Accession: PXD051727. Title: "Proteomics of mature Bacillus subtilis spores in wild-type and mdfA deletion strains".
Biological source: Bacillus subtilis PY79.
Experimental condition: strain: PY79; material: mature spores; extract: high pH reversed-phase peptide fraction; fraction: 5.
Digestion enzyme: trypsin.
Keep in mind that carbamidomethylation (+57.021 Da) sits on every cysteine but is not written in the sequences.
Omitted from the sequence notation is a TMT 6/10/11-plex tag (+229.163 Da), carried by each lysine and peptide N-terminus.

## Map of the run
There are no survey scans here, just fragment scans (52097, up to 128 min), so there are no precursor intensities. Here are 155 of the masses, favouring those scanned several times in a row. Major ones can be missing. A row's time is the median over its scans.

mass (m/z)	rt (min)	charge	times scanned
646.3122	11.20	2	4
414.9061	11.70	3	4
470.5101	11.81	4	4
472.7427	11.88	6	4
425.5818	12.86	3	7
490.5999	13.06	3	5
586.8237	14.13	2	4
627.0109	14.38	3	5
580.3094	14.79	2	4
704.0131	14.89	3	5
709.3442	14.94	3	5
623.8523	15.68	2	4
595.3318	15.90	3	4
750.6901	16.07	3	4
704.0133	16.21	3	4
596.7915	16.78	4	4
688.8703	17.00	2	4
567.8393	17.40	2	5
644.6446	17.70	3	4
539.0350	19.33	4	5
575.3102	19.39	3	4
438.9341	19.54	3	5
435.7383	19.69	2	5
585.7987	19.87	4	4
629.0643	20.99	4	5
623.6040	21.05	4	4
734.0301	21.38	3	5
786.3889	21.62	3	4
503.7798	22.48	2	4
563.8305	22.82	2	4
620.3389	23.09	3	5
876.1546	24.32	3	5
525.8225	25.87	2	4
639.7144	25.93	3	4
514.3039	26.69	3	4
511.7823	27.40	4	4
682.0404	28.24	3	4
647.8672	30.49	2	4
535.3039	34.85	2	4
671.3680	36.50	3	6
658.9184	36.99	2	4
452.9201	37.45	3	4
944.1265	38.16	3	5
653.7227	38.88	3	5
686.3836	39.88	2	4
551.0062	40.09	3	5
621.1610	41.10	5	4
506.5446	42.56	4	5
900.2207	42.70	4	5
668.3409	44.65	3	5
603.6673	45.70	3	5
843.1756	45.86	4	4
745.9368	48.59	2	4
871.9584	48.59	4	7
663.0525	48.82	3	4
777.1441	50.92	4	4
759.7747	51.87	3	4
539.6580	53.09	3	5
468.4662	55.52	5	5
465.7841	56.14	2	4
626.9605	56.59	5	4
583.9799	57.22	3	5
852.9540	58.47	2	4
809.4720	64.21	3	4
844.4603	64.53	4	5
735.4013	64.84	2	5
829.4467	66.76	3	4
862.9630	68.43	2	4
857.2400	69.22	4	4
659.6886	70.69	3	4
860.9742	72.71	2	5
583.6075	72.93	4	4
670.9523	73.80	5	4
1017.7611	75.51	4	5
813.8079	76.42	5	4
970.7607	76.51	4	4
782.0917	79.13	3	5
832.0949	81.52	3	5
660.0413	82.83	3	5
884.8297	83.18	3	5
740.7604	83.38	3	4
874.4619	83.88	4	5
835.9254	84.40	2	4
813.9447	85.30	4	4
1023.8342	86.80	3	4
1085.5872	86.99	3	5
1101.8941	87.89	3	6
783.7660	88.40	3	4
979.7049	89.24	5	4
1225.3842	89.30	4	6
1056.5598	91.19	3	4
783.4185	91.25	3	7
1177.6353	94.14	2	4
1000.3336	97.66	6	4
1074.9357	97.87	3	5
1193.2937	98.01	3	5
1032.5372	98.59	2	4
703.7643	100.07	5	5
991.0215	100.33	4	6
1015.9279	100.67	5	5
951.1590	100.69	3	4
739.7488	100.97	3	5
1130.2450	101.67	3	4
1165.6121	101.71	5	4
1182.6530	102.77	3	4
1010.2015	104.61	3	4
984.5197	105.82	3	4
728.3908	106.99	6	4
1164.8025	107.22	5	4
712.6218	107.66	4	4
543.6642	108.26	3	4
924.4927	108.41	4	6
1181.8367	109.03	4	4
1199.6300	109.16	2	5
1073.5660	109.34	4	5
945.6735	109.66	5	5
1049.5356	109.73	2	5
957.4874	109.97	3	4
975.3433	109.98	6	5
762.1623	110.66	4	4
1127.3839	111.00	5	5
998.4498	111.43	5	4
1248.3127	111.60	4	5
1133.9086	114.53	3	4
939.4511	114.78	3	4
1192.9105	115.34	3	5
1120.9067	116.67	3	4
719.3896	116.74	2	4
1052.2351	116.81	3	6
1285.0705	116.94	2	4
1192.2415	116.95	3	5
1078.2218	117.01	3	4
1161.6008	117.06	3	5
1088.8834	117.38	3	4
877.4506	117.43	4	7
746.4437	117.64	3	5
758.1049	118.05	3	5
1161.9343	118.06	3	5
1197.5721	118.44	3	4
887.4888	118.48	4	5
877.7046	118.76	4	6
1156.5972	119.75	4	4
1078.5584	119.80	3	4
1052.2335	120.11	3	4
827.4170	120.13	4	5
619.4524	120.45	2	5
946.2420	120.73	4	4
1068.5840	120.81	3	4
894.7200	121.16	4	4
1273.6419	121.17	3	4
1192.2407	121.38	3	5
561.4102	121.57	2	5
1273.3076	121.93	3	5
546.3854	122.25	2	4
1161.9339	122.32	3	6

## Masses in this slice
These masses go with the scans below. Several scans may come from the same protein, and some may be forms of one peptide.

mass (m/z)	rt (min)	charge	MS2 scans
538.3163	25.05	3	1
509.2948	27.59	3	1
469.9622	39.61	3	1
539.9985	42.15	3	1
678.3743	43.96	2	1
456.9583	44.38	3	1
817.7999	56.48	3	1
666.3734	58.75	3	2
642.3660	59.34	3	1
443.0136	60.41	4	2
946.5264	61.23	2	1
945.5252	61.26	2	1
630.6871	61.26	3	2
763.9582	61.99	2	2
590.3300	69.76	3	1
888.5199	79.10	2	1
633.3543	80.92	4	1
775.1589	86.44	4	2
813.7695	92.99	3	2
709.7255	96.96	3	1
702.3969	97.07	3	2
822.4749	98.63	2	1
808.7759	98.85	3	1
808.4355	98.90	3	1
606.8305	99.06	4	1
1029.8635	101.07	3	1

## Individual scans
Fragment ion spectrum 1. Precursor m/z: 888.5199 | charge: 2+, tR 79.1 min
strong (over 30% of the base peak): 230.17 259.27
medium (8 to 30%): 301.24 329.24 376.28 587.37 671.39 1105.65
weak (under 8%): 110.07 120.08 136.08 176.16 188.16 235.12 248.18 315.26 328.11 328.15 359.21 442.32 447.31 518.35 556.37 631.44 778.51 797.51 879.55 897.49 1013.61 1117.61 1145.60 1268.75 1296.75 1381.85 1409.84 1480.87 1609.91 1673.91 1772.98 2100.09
Fragment matches: 230.17 tag ion; 671.39 b_4; 376.28 y_1; 329.24 b_1; 1105.65 y_8; 301.24 a_1; 447.31 y_2; 518.35 y_3; 442.32 b_2; 556.37 b_3; 631.44 y_4; 778.51 y_5; 120.08 imm F; 897.49 b_6; 328.15 int PET; 879.55 y_6; 1145.60 b_8; 1117.61 a_8
What it could be:
  VLNDPETFLAAK - 99%
Protein: Uncharacterized HTH-type transcriptional regulator YqaE (yqaE, P45902)

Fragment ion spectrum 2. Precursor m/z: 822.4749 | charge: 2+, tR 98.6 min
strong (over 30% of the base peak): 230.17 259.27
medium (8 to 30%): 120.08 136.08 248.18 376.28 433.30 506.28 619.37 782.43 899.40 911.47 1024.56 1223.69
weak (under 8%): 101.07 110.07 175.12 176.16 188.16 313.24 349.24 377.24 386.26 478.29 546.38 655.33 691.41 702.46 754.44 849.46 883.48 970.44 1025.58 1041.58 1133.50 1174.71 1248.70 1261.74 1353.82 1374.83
Fragment matches: 230.17 tag ion; 911.47 b_5; 506.28 b_2; 136.08 imm Y; 120.08 imm F; 782.43 b_4; 619.37 b_3; 1024.56 b_6; 691.41 b_7(2+); 377.24 b_1; 478.29 a_2; 883.48 a_5; 349.24 a_1; 1025.58 y_6; 754.44 a_4
What it could be:
  FELYELKPF - 99%
Protein: DEAD-box ATP-dependent RNA helicase CshB (cshB, P54475)

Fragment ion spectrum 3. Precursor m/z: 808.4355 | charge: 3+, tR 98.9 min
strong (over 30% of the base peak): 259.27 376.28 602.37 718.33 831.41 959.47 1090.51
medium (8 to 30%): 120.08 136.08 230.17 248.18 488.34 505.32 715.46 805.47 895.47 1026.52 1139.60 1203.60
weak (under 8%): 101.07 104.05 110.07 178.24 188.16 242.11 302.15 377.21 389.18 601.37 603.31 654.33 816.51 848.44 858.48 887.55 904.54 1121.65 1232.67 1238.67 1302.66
Fragment matches: 602.37 y_3; 959.47 b_6; 1090.51 b_7; 718.33 b_4; 831.41 b_5; 376.28 y_1; 230.17 tag ion; 120.08 imm F; 895.47 b_6-CH4SO; 1026.52 b_7-CH4SO; 1203.60 b_8; 1139.60 b_8-CH4SO; 505.32 y_2; 715.46 y_4; 104.05 imm M; 377.21 b_1; 816.51 y_5; 654.33 b_4-CH4SO; 1302.66 b_9; 1238.67 b_9-CH4SO; 101.07 imm Q; 887.55 y_6; 1121.65 y_8; 603.31 b_3
What it could be:
  M[Oxidation]PEDLQMLVFSATIPEK - 99%
Protein: DEAD-box ATP-dependent RNA helicase CshB (cshB, P54475)

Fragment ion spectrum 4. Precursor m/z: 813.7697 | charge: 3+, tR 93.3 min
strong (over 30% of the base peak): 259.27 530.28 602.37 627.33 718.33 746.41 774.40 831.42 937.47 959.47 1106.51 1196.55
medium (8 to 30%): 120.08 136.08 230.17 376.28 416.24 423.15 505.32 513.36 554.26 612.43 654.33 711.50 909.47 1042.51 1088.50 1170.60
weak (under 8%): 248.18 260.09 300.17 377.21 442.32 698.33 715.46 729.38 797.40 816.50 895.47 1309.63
Compared with scan 3, this peptide measures about 16.00 Da heavier. The peaks in common include that scan's b_4, b_5, b_6, y_1, y_2, y_3, y_4 and y_5. Moved by the same mass: that scan's b_7 to 1106.51.
Fragment matches: 602.37 y_3; 1106.51 b_7; 718.33 b_4; 959.47 b_6; 831.42 b_5; 376.28 y_1; 230.17 tag ion; 120.08 imm F; 1042.51 b_7-CH4SO; 1088.50 b_7-H2O; 505.32 y_2; 654.33 b_4-CH4SO; 377.21 b_1; 895.47 b_6-CH4SO; 715.46 y_4; 816.50 y_5
What it could be:
  M[Oxidation]PEDLQM[Oxidation]LVFSATIPEK - 99%
Protein: DEAD-box ATP-dependent RNA helicase CshB (cshB, P54475)

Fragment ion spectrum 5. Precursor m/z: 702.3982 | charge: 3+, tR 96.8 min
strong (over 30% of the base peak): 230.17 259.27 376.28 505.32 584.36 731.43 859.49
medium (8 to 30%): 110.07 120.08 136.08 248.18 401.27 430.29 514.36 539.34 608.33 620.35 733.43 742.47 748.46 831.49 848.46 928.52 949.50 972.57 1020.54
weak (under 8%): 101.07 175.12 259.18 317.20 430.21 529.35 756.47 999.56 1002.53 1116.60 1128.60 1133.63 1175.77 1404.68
Fragment matches: 859.49 b_6; 584.36 b_4; 376.28 y_1; 731.43 b_5; 230.17 tag ion; 505.32 y_2; 620.35 y_3; 430.29 b_2; 120.08 imm F; 972.57 b_7; 949.50 y_6; 733.43 y_4; 1020.54 y_7; 848.46 y_5; 831.49 a_6; 1002.53 y_7-H2O; 430.21 int PGFQ; 1133.63 y_8; 101.07 imm Q; 317.20 b_1; 1116.60 y_8-NH3
What it could be:
  SLPGFQILATDIDEK - 99%
Protein: protein-glutamate O-methyltransferase (cheR, A3F3H3)

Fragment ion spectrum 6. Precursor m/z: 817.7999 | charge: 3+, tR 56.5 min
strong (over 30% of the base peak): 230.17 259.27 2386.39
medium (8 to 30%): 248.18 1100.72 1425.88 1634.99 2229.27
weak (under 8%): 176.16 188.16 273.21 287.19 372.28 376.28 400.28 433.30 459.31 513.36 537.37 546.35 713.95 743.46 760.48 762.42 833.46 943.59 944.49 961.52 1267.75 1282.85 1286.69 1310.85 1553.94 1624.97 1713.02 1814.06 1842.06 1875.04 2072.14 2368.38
Fragment matches: 230.17 tag ion; 1425.88 b_9; 1100.72 b_6; 376.28 y_1; 400.28 b_2; 961.52 y_7-CH4SO; 743.46 b_5; 1286.69 y_10-CH4SO; 372.28 a_2; 513.36 b_3; 762.42 y_5-CH4SO; 546.35 y_3-CH4SO; 1310.85 b_8; 1553.94 b_10; 833.46 y_6-CH4SO; 287.19 b_1; 1282.85 a_8; 1624.97 b_11; 459.31 y_2-CH4SO
What it could be:
  GLLTEKPLDQASESM[Oxidation]K picked at isotope +1 - 99%
Protein: Uncharacterized oxidoreductase YqkF (yqkF, P54569)

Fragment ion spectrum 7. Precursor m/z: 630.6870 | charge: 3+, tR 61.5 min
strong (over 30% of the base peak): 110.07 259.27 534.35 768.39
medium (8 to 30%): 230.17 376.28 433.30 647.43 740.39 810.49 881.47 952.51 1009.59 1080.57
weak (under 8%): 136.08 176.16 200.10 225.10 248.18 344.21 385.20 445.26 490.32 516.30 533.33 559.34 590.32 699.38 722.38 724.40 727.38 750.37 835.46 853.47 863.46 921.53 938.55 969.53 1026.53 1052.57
Fragment matches: 768.39 b_5; 110.07 imm H; 534.35 y_3; 740.39 a_5; 952.51 b_7; 433.30 y_2; 647.43 y_4; 881.47 b_6; 230.17 tag ion; 810.49 y_5; 376.28 y_1; 1080.57 b_8; 1009.59 y_7; 853.47 a_6; 516.30 b_3; 750.37 b_5-H2O; 921.53 y_6-NH3; 938.55 y_6; 445.26 b_2; 136.08 imm Y; 200.10 int AQ; 1052.57 a_8; 344.21 b_1; 863.46 b_6-H2O
What it could be:
  NTADHIAQYLTGK - 99%
Protein: DEAD-box ATP-dependent RNA helicase CshB (cshB, P54475)

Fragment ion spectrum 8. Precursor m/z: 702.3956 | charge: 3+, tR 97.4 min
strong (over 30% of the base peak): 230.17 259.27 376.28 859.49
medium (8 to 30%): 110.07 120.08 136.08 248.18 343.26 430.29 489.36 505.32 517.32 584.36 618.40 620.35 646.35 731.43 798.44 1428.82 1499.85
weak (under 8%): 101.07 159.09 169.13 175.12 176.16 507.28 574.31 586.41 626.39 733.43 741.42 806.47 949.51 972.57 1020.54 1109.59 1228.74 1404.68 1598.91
Same precursor as scan 5. Recurring here: that scan's b_6, b_7, y_1, y_2, y_3, y_4, y_6 and y_7.
Fragment matches: 230.17 tag ion; 376.28 y_1; 859.49 b_6; 505.32 y_2; 584.36 b_4; 120.08 imm F; 731.43 b_5; 430.29 b_2; 620.35 y_3; 949.51 y_6; 972.57 b_7; 733.43 y_4; 1020.54 y_7; 101.07 imm Q
What it could be:
  SLPGFQILATDIDEK - 90%
Protein: protein-glutamate O-methyltransferase (cheR, A3F3H3)

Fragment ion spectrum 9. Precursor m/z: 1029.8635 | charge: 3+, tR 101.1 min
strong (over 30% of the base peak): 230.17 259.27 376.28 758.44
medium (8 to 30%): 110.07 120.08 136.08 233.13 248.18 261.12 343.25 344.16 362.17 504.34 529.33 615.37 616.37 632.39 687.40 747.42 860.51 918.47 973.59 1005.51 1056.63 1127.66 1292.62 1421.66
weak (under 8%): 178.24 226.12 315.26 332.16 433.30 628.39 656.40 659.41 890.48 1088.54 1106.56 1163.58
Fragment matches: 230.17 tag ion; 376.28 y_1; 758.44 b_5; 747.42 y_4; 687.40 b_4; 860.51 y_5; 1421.66 b_11; 632.39 y_3; 1292.62 b_10; 616.37 b_3; 344.16 int PYT-H2O; 918.47 b_6; 504.34 y_2; 1127.66 y_8-CH4SO; 343.25 b_1; 136.08 imm Y; 233.13 int PY-CO; 973.59 y_6; 1005.51 b_7; 261.12 int PY; 615.37 y_3-NH3; 1056.63 y_7-CH4SO; 362.17 int PYT; 529.33 b_2; 315.26 a_1; 1106.56 b_8; 1163.58 b_9; 1088.54 b_8-H2O; 332.16 int LAM[Oxidation]; 890.48 a_6; 659.41 a_4
What it could be:
  IWSAACSTGEEPYTLAM[Oxidation]LLDQQK picked at isotope +1 - 98%
Protein: protein-glutamate O-methyltransferase (cheR, A3F3H3)

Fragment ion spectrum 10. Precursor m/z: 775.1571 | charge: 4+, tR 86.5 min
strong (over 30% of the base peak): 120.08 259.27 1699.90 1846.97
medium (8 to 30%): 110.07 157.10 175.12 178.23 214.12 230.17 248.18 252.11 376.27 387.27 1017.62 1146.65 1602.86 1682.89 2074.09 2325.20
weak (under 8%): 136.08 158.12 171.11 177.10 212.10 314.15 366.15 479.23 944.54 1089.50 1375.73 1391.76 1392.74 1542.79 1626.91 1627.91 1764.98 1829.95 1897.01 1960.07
Fragment matches: no assignments
What it could be: unassigned

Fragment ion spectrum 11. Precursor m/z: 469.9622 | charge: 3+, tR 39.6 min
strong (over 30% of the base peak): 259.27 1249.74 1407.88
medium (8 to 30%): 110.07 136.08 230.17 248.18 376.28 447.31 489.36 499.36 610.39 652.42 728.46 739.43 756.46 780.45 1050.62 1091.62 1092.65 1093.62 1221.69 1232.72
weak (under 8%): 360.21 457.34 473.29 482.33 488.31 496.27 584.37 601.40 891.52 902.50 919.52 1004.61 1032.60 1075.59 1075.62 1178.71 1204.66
Fragment matches: 1407.88 precursor; 376.28 y_1; 230.17 tag ion; 489.36 y_2; 739.43 b_4-NH3; 136.08 imm Y; 756.46 b_4; 728.46 a_4; 652.42 y_3; 610.39 b_3-NH3; 499.36 b_2; 482.33 b_2-NH3; 919.52 b_5; 1004.61 a_6; 891.52 y_5-H2O; 902.50 b_5-NH3; 1032.60 b_6
What it could be:
  LRQEYLK - 99%
Protein: UPF0291 protein YnzC (ynzC, O31818)

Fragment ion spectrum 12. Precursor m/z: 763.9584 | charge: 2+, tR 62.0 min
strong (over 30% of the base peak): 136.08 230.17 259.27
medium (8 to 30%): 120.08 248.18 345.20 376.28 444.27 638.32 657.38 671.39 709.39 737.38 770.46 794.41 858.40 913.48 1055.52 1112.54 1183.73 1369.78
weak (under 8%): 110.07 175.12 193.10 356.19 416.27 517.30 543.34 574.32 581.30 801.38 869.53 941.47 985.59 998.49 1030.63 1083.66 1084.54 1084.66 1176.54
Fragment matches: 230.17 tag ion; 345.20 b_1; 671.39 b_4; 770.46 b_5; 444.27 b_2; 543.34 b_3; 869.53 b_6; 356.19 y_3-NH3; 175.12 y_1; 1084.66 b_8 13C; 416.27 a_2; 1083.66 b_8
What it could be:
  DVVQVVITAPTR - 99%
Protein: DEAD-box ATP-dependent RNA helicase CshB (cshB, P54475)

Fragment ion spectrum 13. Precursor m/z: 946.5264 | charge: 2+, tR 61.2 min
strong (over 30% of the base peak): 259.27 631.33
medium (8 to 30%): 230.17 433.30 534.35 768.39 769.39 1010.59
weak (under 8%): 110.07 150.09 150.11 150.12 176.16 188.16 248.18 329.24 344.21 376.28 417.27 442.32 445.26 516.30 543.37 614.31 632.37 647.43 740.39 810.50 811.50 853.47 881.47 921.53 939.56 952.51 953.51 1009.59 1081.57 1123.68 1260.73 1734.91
Fragment matches: 631.33 b_4; 230.17 tag ion; 769.39 b_5 13C; 1010.59 y_7 13C; 768.39 b_5; 534.35 y_3; 433.30 y_2; 344.21 b_1; 740.39 a_5; 376.28 y_1; 445.26 b_2; 881.47 b_6; 647.43 y_4; 953.51 b_7 13C; 811.50 y_5 13C; 516.30 b_3; 110.07 imm H; 417.27 a_2; 853.47 a_6; 1009.59 y_7; 810.50 y_5; 921.53 y_6-NH3; 952.51 b_7
What it could be:
  NTADHIAQYLTGK picked at isotope +2 - 98%
Protein: DEAD-box ATP-dependent RNA helicase CshB (cshB, P54475)

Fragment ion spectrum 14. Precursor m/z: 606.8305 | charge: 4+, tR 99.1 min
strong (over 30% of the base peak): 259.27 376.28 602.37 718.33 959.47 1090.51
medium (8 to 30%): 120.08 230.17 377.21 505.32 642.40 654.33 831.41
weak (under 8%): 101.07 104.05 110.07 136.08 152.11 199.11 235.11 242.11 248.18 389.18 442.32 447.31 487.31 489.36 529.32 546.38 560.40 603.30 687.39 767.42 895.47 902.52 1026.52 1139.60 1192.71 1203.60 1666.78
Fragment matches: 602.37 y_3; 959.47 b_6; 718.33 b_4; 1090.51 b_7; 376.28 y_1; 831.41 b_5; 505.32 y_2; 230.17 tag ion; 654.33 b_4-CH4SO; 377.21 b_1; 120.08 imm F; 895.47 b_6-CH4SO; 1203.60 b_8; 104.05 imm M; 1026.52 b_7-CH4SO; 1139.60 b_8-CH4SO; 603.30 b_3; 767.42 b_5-CH4SO; 487.31 y_2-H2O; 101.07 imm Q; 235.11 int FS
What it could be:
  M[Oxidation]PEDLQMLVFSATIPEK picked at isotope +1 - 99%
Protein: DEAD-box ATP-dependent RNA helicase CshB (cshB, P54475)

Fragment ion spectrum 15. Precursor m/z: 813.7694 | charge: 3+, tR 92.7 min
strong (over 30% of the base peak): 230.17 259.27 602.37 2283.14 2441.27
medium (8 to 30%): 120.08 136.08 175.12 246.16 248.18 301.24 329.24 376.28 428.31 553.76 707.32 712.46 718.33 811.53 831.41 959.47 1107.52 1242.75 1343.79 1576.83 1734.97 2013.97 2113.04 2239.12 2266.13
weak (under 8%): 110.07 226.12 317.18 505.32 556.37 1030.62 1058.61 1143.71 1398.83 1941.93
Same precursor as scan 4. Recurring here: scan 4's b_4, b_5, b_6, y_1, y_2 and y_3.
Fragment matches: 230.17 tag ion; 602.37 y_3; 376.28 y_1; 718.33 b_4; 959.47 b_6; 831.41 b_5; 120.08 imm F; 505.32 y_2
What it could be:
  M[Oxidation]PEDLQM[Oxidation]LVFSATIPEK - 90%
Protein: DEAD-box ATP-dependent RNA helicase CshB (cshB, P54475)

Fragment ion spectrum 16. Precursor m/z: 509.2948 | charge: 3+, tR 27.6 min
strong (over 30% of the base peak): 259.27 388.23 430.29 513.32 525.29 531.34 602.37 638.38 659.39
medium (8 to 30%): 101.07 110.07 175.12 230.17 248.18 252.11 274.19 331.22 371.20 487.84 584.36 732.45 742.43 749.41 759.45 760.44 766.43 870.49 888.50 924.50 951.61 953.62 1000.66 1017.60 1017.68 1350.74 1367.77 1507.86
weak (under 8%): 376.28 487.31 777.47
Fragment matches: 525.29 y_4; 659.39 b_5; 638.38 y_5; 531.34 b_3; 513.32 b_3-H2O; 602.37 b_4; 430.29 b_2; 388.23 y_3; 230.17 tag ion; 749.41 y_6-NH3; 110.07 imm H; 742.43 b_6-H2O; 760.44 b_6; 766.43 y_6; 888.50 b_7; 175.12 y_1; 331.22 b_1; 584.36 b_4-H2O; 732.45 a_6; 924.50 y_8; 870.49 b_7-H2O; 101.07 imm Q; 252.11 int HN; 274.19 y_2; 371.20 y_3-NH3
What it could be:
  TVTAGTQLHNVR - 99%
Protein: Spore coat polysaccharide biosynthesis protein SpsD (spsD, P39624)

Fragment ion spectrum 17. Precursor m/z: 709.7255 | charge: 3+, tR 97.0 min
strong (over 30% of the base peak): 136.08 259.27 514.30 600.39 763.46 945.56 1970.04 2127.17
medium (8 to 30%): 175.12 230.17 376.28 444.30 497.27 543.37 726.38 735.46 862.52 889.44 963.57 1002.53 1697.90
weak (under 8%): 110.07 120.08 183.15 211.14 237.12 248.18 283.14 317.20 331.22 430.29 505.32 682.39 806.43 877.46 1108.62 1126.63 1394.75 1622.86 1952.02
Fragment matches: no assignments
What it could be: unidentified

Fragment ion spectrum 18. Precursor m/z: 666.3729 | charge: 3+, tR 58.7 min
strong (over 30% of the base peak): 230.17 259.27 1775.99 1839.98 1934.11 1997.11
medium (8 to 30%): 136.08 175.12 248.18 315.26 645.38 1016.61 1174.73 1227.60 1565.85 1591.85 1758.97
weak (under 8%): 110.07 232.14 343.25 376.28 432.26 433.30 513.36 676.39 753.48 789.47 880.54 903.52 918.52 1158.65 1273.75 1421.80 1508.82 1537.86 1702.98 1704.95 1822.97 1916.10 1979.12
Fragment matches: 1997.11 precursor; 230.17 tag ion; 315.26 a_1; 1565.85 b_12; 1227.60 y_11; 175.12 y_1; 136.08 imm Y; 343.25 b_1; 753.48 b_5-NH3; 513.36 b_3; 432.26 y_4; 1537.86 a_12; 1273.75 b_10
What it could be:
  LGITRPAYTAYELGSR - 90%
Protein: Uncharacterized HTH-type transcriptional regulator YqaE (yqaE, P45902)

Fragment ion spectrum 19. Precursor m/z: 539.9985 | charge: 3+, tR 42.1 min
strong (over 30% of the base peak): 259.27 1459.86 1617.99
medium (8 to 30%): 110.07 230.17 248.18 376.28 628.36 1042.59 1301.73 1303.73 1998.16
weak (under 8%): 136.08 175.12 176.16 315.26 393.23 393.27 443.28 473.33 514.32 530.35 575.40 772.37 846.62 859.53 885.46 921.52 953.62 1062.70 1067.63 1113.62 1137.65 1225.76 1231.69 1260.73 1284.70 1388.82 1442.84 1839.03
Fragment matches: 1617.99 precursor; 230.17 tag ion; 376.28 y_1; 1225.76 y_6; 136.08 imm Y; 772.37 b_4; 393.23 b_1; 846.62 y_3; 1062.70 y_5; 885.46 b_5
What it could be:
  YYSEIKK - 90%
Protein: Regulatory protein RapK (rapK, O34930)

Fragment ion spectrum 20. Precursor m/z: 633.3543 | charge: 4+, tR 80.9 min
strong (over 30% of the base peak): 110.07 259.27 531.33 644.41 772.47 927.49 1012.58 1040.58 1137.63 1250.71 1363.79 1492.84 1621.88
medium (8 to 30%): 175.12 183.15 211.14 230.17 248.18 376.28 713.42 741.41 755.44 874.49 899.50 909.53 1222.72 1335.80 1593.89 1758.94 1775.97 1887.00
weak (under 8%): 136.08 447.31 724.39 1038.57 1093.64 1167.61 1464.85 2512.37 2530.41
Fragment matches: 1250.71 b_8; 1040.58 b_6; 1492.84 b_10; 1137.63 b_7; 644.41 y_6; 1621.88 b_11; 110.07 imm H; 772.47 y_7; 1363.79 b_9; 1012.58 a_6; 531.33 y_5; 927.49 b_5; 1222.72 a_8; 741.41 b_4; 909.53 y_8; 899.50 a_5; 1758.94 b_12; 175.12 y_1; 230.17 tag ion; 1887.00 b_13; 755.44 y_7-NH3; 713.42 a_4; 211.14 int LP; 1593.89 a_11; 183.15 int LP-CO; 1335.80 a_9; 1038.57 y_9; 1167.61 y_10; 724.39 b_4-NH3; 2530.41 precursor; 1464.85 a_10
What it could be:
  RPEEWLPLLEEHQISVVAR - 99%
Protein: Uncharacterized oxidoreductase YqkF (yqkF, P54569)

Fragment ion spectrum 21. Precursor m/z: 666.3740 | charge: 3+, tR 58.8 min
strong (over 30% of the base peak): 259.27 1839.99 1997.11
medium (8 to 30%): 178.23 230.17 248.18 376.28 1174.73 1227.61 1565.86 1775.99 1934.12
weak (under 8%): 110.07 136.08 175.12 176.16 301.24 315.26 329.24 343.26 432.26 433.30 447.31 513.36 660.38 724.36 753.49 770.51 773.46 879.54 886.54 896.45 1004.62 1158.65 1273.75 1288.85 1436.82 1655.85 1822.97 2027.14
Same precursor as scan 18 and at about the same time. Shared peaks include scan 18's b_1, b_3, b_10, b_12, y_1, y_4 and y_11.
Fragment matches: 1997.11 precursor; 230.17 tag ion; 1565.86 b_12; 1227.61 y_11; 315.26 a_1; 136.08 imm Y; 175.12 y_1; 753.49 b_5-NH3; 432.26 y_4; 513.36 b_3; 896.45 y_8; 1436.82 b_11; 1273.75 b_10; 724.36 y_6; 770.51 b_5; 343.26 b_1
What it could be:
  LGITRPAYTAYELGSR - 99%
Protein: Uncharacterized HTH-type transcriptional regulator YqaE (yqaE, P45902)

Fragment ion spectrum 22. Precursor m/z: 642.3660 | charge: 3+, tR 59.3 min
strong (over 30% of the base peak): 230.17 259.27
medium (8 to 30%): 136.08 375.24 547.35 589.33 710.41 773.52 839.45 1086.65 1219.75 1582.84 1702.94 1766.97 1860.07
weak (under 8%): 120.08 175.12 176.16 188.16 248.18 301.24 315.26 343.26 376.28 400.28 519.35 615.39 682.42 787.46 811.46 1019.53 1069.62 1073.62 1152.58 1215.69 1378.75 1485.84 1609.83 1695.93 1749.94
Fragment matches: 230.17 tag ion; 1086.65 y_7; 773.52 y_4; 839.45 b_5; 547.35 b_3; 710.41 b_4; 1582.84 y_11; 136.08 imm Y; 1152.58 b_8; 175.12 y_1; 315.26 a_1; 1069.62 y_7-NH3; 811.46 a_5; 1019.53 b_7-H2O; 343.26 b_1; 519.35 a_3; 1215.69 y_8; 400.28 b_2; 120.08 imm F; 682.42 a_4; 1378.75 y_9
What it could be:
  LGFYEPTDIQKR - 99%
Protein: DEAD-box ATP-dependent RNA helicase CshB (cshB, P54475)

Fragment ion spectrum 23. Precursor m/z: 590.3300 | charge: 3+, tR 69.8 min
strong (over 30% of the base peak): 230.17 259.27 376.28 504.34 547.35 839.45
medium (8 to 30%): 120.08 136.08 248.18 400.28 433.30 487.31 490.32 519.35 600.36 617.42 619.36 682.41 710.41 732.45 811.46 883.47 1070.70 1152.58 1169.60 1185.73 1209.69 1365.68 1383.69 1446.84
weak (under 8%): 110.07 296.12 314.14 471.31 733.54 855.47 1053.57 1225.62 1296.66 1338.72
Compared with scan 22, this peptide measures about 156.11 Da lighter. Recurring here: that scan's b_2, b_3, b_4, b_5 and b_8. Moved by the same mass: that scan's y_4 to 617.42 (y_3 here).
Fragment matches: 376.28 y_1; 839.45 b_5; 230.17 tag ion; 547.35 b_3; 504.34 y_2; 710.41 b_4; 811.46 a_5; 400.28 b_2; 487.31 y_2-NH3; 682.41 a_4; 136.08 imm Y; 617.42 y_3; 519.35 a_3; 732.45 y_4; 1152.58 b_8; 120.08 imm F; 314.14 int PTD; 296.12 int PTD-H2O
What it could be:
  LGFYEPTDIQK - 90%
Protein: DEAD-box ATP-dependent RNA helicase CshB (cshB, P54475)

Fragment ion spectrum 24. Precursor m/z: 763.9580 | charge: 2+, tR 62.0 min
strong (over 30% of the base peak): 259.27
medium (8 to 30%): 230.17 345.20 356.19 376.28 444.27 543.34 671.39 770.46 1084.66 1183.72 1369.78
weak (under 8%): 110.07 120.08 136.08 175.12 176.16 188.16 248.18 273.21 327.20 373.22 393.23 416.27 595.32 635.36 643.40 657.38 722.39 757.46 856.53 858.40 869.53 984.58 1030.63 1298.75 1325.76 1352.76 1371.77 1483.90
The same precursor as scan 12 and at about the same time. Shared peaks include scan 12's b_1, b_2, b_3, b_4, b_5, b_6 and y_1.
Fragment matches: 230.17 tag ion; 345.20 b_1; 671.39 b_4; 770.46 b_5; 444.27 b_2; 356.19 y_3-NH3; 543.34 b_3; 175.12 y_1; 869.53 b_6; 416.27 a_2; 984.58 y_9; 327.20 int VVQ; 757.46 y_7; 373.22 y_3; 856.53 y_8; 643.40 a_4
What it could be:
  DVVQVVITAPTR - 99%
Protein: DEAD-box ATP-dependent RNA helicase CshB (cshB, P54475)

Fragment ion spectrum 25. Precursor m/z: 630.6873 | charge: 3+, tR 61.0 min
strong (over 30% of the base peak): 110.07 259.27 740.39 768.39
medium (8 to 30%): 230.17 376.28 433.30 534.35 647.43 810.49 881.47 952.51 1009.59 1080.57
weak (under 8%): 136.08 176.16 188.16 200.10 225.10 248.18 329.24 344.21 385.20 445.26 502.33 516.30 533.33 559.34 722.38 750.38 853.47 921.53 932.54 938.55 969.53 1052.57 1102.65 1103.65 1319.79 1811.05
Same precursor as scan 7. Recurring here: that scan's b_8, y_1, y_2, y_3, y_4, y_5, y_6 and y_7.
Fragment matches: 768.39 b_5; 110.07 imm H; 740.39 a_5; 534.35 y_3; 230.17 tag ion; 952.51 b_7; 433.30 y_2; 647.43 y_4; 881.47 b_6; 810.49 y_5; 376.28 y_1; 1009.59 y_7; 1080.57 b_8; 853.47 a_6; 750.38 b_5-H2O; 516.30 b_3; 938.55 y_6; 921.53 y_6-NH3; 445.26 b_2; 136.08 imm Y; 200.10 int AQ; 344.21 b_1; 1052.57 a_8
What it could be:
  NTADHIAQYLTGK - 99%
Protein: DEAD-box ATP-dependent RNA helicase CshB (cshB, P54475)

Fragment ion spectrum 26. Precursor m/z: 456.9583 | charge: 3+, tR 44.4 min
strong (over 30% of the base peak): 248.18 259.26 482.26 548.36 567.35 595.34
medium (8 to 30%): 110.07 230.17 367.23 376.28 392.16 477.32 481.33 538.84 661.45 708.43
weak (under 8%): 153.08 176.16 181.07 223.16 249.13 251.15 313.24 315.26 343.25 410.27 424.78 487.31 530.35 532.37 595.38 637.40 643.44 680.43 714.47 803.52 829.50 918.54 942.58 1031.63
Fragment matches: 482.26 b_2; 595.34 b_3; 567.35 a_3; 548.36 y_3; 230.17 tag ion; 376.28 y_1; 477.32 y_2; 708.43 b_4; 661.45 y_4; 110.07 imm H; 367.23 b_1; 530.35 y_3-H2O; 680.43 a_4; 643.44 y_4-H2O
What it could be:
  HDIILATK - 99%
Protein: Uncharacterized oxidoreductase YqkF (yqkF, P54569)

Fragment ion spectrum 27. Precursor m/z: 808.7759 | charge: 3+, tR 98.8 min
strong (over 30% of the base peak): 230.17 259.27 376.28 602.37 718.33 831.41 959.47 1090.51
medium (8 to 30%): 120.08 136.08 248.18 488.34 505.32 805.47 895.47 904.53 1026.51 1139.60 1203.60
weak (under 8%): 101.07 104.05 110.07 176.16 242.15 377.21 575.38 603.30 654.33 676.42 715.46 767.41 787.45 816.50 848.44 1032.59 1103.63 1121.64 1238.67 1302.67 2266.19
Fragment matches: 602.37 y_3; 959.47 b_6; 718.33 b_4; 1090.51 b_7; 831.41 b_5; 376.28 y_1; 230.17 tag ion; 120.08 imm F; 895.47 b_6-CH4SO; 1026.51 b_7-CH4SO; 1203.60 b_8; 1139.60 b_8-CH4SO; 505.32 y_2; 654.33 b_4-CH4SO; 377.21 b_1; 104.05 imm M; 715.46 y_4; 816.50 y_5; 1103.63 y_8-H2O; 1302.67 b_9; 101.07 imm Q; 242.15 int LQ; 603.30 b_3; 1121.64 y_8; 1238.67 b_9-CH4SO; 767.41 b_5-CH4SO
What it could be:
  M[Oxidation]PEDLQMLVFSATIPEK picked at isotope +1 - 99%
Protein: DEAD-box ATP-dependent RNA helicase CshB (cshB, P54475)

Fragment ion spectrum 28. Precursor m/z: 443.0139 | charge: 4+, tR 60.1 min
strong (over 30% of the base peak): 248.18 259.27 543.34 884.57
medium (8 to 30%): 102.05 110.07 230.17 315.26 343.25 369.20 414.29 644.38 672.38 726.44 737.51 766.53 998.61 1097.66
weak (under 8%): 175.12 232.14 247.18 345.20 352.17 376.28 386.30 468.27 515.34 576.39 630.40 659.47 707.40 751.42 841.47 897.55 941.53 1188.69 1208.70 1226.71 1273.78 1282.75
Fragment matches: no assignments
What it could be: no peptide assigned

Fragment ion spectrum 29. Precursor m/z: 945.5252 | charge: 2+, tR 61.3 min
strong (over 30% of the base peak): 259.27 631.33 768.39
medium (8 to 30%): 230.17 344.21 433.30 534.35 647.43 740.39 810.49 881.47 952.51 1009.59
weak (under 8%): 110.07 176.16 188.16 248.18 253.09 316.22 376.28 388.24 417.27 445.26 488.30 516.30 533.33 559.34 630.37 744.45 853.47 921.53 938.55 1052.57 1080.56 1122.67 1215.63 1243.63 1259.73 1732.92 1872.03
The same neutral mass as scan 7, at another charge and at about the same time. Shared peaks include scan 7's b_8, y_1, y_2, y_3, y_4, y_5, y_6 and y_7.
Fragment matches: 631.33 b_4; 768.39 b_5; 230.17 tag ion; 1009.59 y_7; 534.35 y_3; 740.39 a_5; 952.51 b_7; 433.30 y_2; 881.47 b_6; 344.21 b_1; 810.49 y_5; 647.43 y_4; 445.26 b_2; 376.28 y_1; 1259.73 y_9; 1080.56 b_8; 516.30 b_3; 110.07 imm H; 417.27 a_2; 1122.67 y_8; 853.47 a_6; 938.55 y_6; 1243.63 b_9; 630.37 y_9(2+); 921.53 y_6-NH3; 316.22 a_1; 488.30 a_3; 1052.57 a_8; 1215.63 a_9; 253.09 int DH
What it could be:
  NTADHIAQYLTGK - 99%
Protein: DEAD-box ATP-dependent RNA helicase CshB (cshB, P54475)

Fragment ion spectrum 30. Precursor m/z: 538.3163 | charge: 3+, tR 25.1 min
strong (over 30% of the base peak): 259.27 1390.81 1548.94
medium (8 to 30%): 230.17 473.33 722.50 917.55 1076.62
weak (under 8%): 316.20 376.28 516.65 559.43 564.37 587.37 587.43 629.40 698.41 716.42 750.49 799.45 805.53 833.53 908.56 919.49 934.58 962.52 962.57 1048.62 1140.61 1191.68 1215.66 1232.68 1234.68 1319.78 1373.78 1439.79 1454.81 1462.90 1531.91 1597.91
Fragment matches: 722.50 a_2; 1076.62 b_5-CH4SO; 473.33 y_2; 230.17 tag ion; 962.57 b_4-CH4SO; 587.43 b_1; 559.43 a_1; 750.49 b_2; 833.53 b_3-CH4SO; 376.28 y_1; 962.52 y_6-CH4SO; 587.37 y_3; 799.45 y_5-CH4SO; 716.42 y_4; 698.41 y_4-H2O; 1140.61 b_5
What it could be:
  KYM[Oxidation]ENPK - 99%
Protein: DEAD-box ATP-dependent RNA helicase CshB (cshB, P54475)

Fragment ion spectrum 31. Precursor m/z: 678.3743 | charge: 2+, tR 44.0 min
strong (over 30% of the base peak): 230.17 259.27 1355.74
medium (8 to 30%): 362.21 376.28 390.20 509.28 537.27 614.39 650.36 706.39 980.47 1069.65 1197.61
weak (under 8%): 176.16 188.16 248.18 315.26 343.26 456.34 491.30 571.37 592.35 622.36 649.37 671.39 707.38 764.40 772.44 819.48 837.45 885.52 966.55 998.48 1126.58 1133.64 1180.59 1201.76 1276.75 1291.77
Fragment matches: 230.17 tag ion; 1355.74 precursor; 376.28 y_1; 390.20 b_1; 537.27 b_2; 706.39 y_5; 362.21 a_1; 509.28 a_2; 980.47 b_7; 650.36 b_3; 819.48 y_6; 966.55 y_7; 707.38 b_4; 622.36 a_3; 649.37 y_4; 764.40 b_5; 491.30 y_2; 592.35 y_3
What it could be:
  CFIGGTDK - 99%
Protein: DEAD-box ATP-dependent RNA helicase CshB (cshB, P54475)

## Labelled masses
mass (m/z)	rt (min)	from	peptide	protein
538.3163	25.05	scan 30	KYM[Oxidation]ENPK	cshB
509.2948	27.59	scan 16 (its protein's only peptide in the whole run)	TVTAGTQLHNVR	spsD (rests on one peptide)
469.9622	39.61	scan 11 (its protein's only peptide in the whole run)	LRQEYLK	ynzC (rests on one peptide)
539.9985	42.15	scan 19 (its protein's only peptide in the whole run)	YYSEIKK	rapK (rests on one peptide)
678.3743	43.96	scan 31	CFIGGTDK	cshB
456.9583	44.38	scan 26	HDIILATK	yqkF
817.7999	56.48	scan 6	GLLTEKPLDQASESM[Oxidation]K picked at isotope +1	yqkF
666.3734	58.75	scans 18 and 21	LGITRPAYTAYELGSR	yqaE
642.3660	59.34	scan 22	LGFYEPTDIQKR	cshB
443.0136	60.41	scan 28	unknown	-
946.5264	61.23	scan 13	NTADHIAQYLTGK picked at isotope +2	cshB
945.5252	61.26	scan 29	NTADHIAQYLTGK	cshB
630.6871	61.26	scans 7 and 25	NTADHIAQYLTGK	cshB
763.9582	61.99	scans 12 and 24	DVVQVVITAPTR	cshB
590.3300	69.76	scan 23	LGFYEPTDIQK	cshB
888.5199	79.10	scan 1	VLNDPETFLAAK	yqaE
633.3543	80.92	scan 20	RPEEWLPLLEEHQISVVAR	yqkF
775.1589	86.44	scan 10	unknown	-
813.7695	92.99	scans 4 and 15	M[Oxidation]PEDLQM[Oxidation]LVFSATIPEK	cshB
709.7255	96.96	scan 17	unknown	-
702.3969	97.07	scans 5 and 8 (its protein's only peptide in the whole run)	SLPGFQILATDIDEK	cheR (rests on one peptide)
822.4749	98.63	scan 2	FELYELKPF	cshB
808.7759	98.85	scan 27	M[Oxidation]PEDLQMLVFSATIPEK picked at isotope +1	cshB
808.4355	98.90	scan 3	M[Oxidation]PEDLQMLVFSATIPEK	cshB
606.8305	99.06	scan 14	M[Oxidation]PEDLQMLVFSATIPEK picked at isotope +1	cshB
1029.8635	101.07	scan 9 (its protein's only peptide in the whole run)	IWSAACSTGEEPYTLAM[Oxidation]LLDQQK picked at isotope +1	cheR (rests on one peptide)

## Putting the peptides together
- Scans 1, 18 and 21: 2 peptides of Uncharacterized HTH-type transcriptional regulator YqaE (yqaE, P45902). These scans cover residues 24-39 and 77-88 of its 116 residues.
- Scans 2, 3, 4, 7, 12, 13, 14, 15, 22, 23, 24, 25, 27, 29, 30 and 31: 8 peptides of DEAD-box ATP-dependent RNA helicase CshB (cshB, P54475). These scans cover residues 6-14, 22-33, 71-82, 108-115, 177-193, 200-206 and 256-268 of its 438 residues.
- Scans 5, 8 and 9: 2 peptides of protein-glutamate O-methyltransferase (cheR, A3F3H3). These scans cover residues 97-134 of its 256 residues.
- Scans 6, 20 and 26: 3 peptides of Uncharacterized oxidoreductase YqkF (yqkF, P54569). These scans cover residues 69-76, 178-196 and 202-217 of its 306 residues.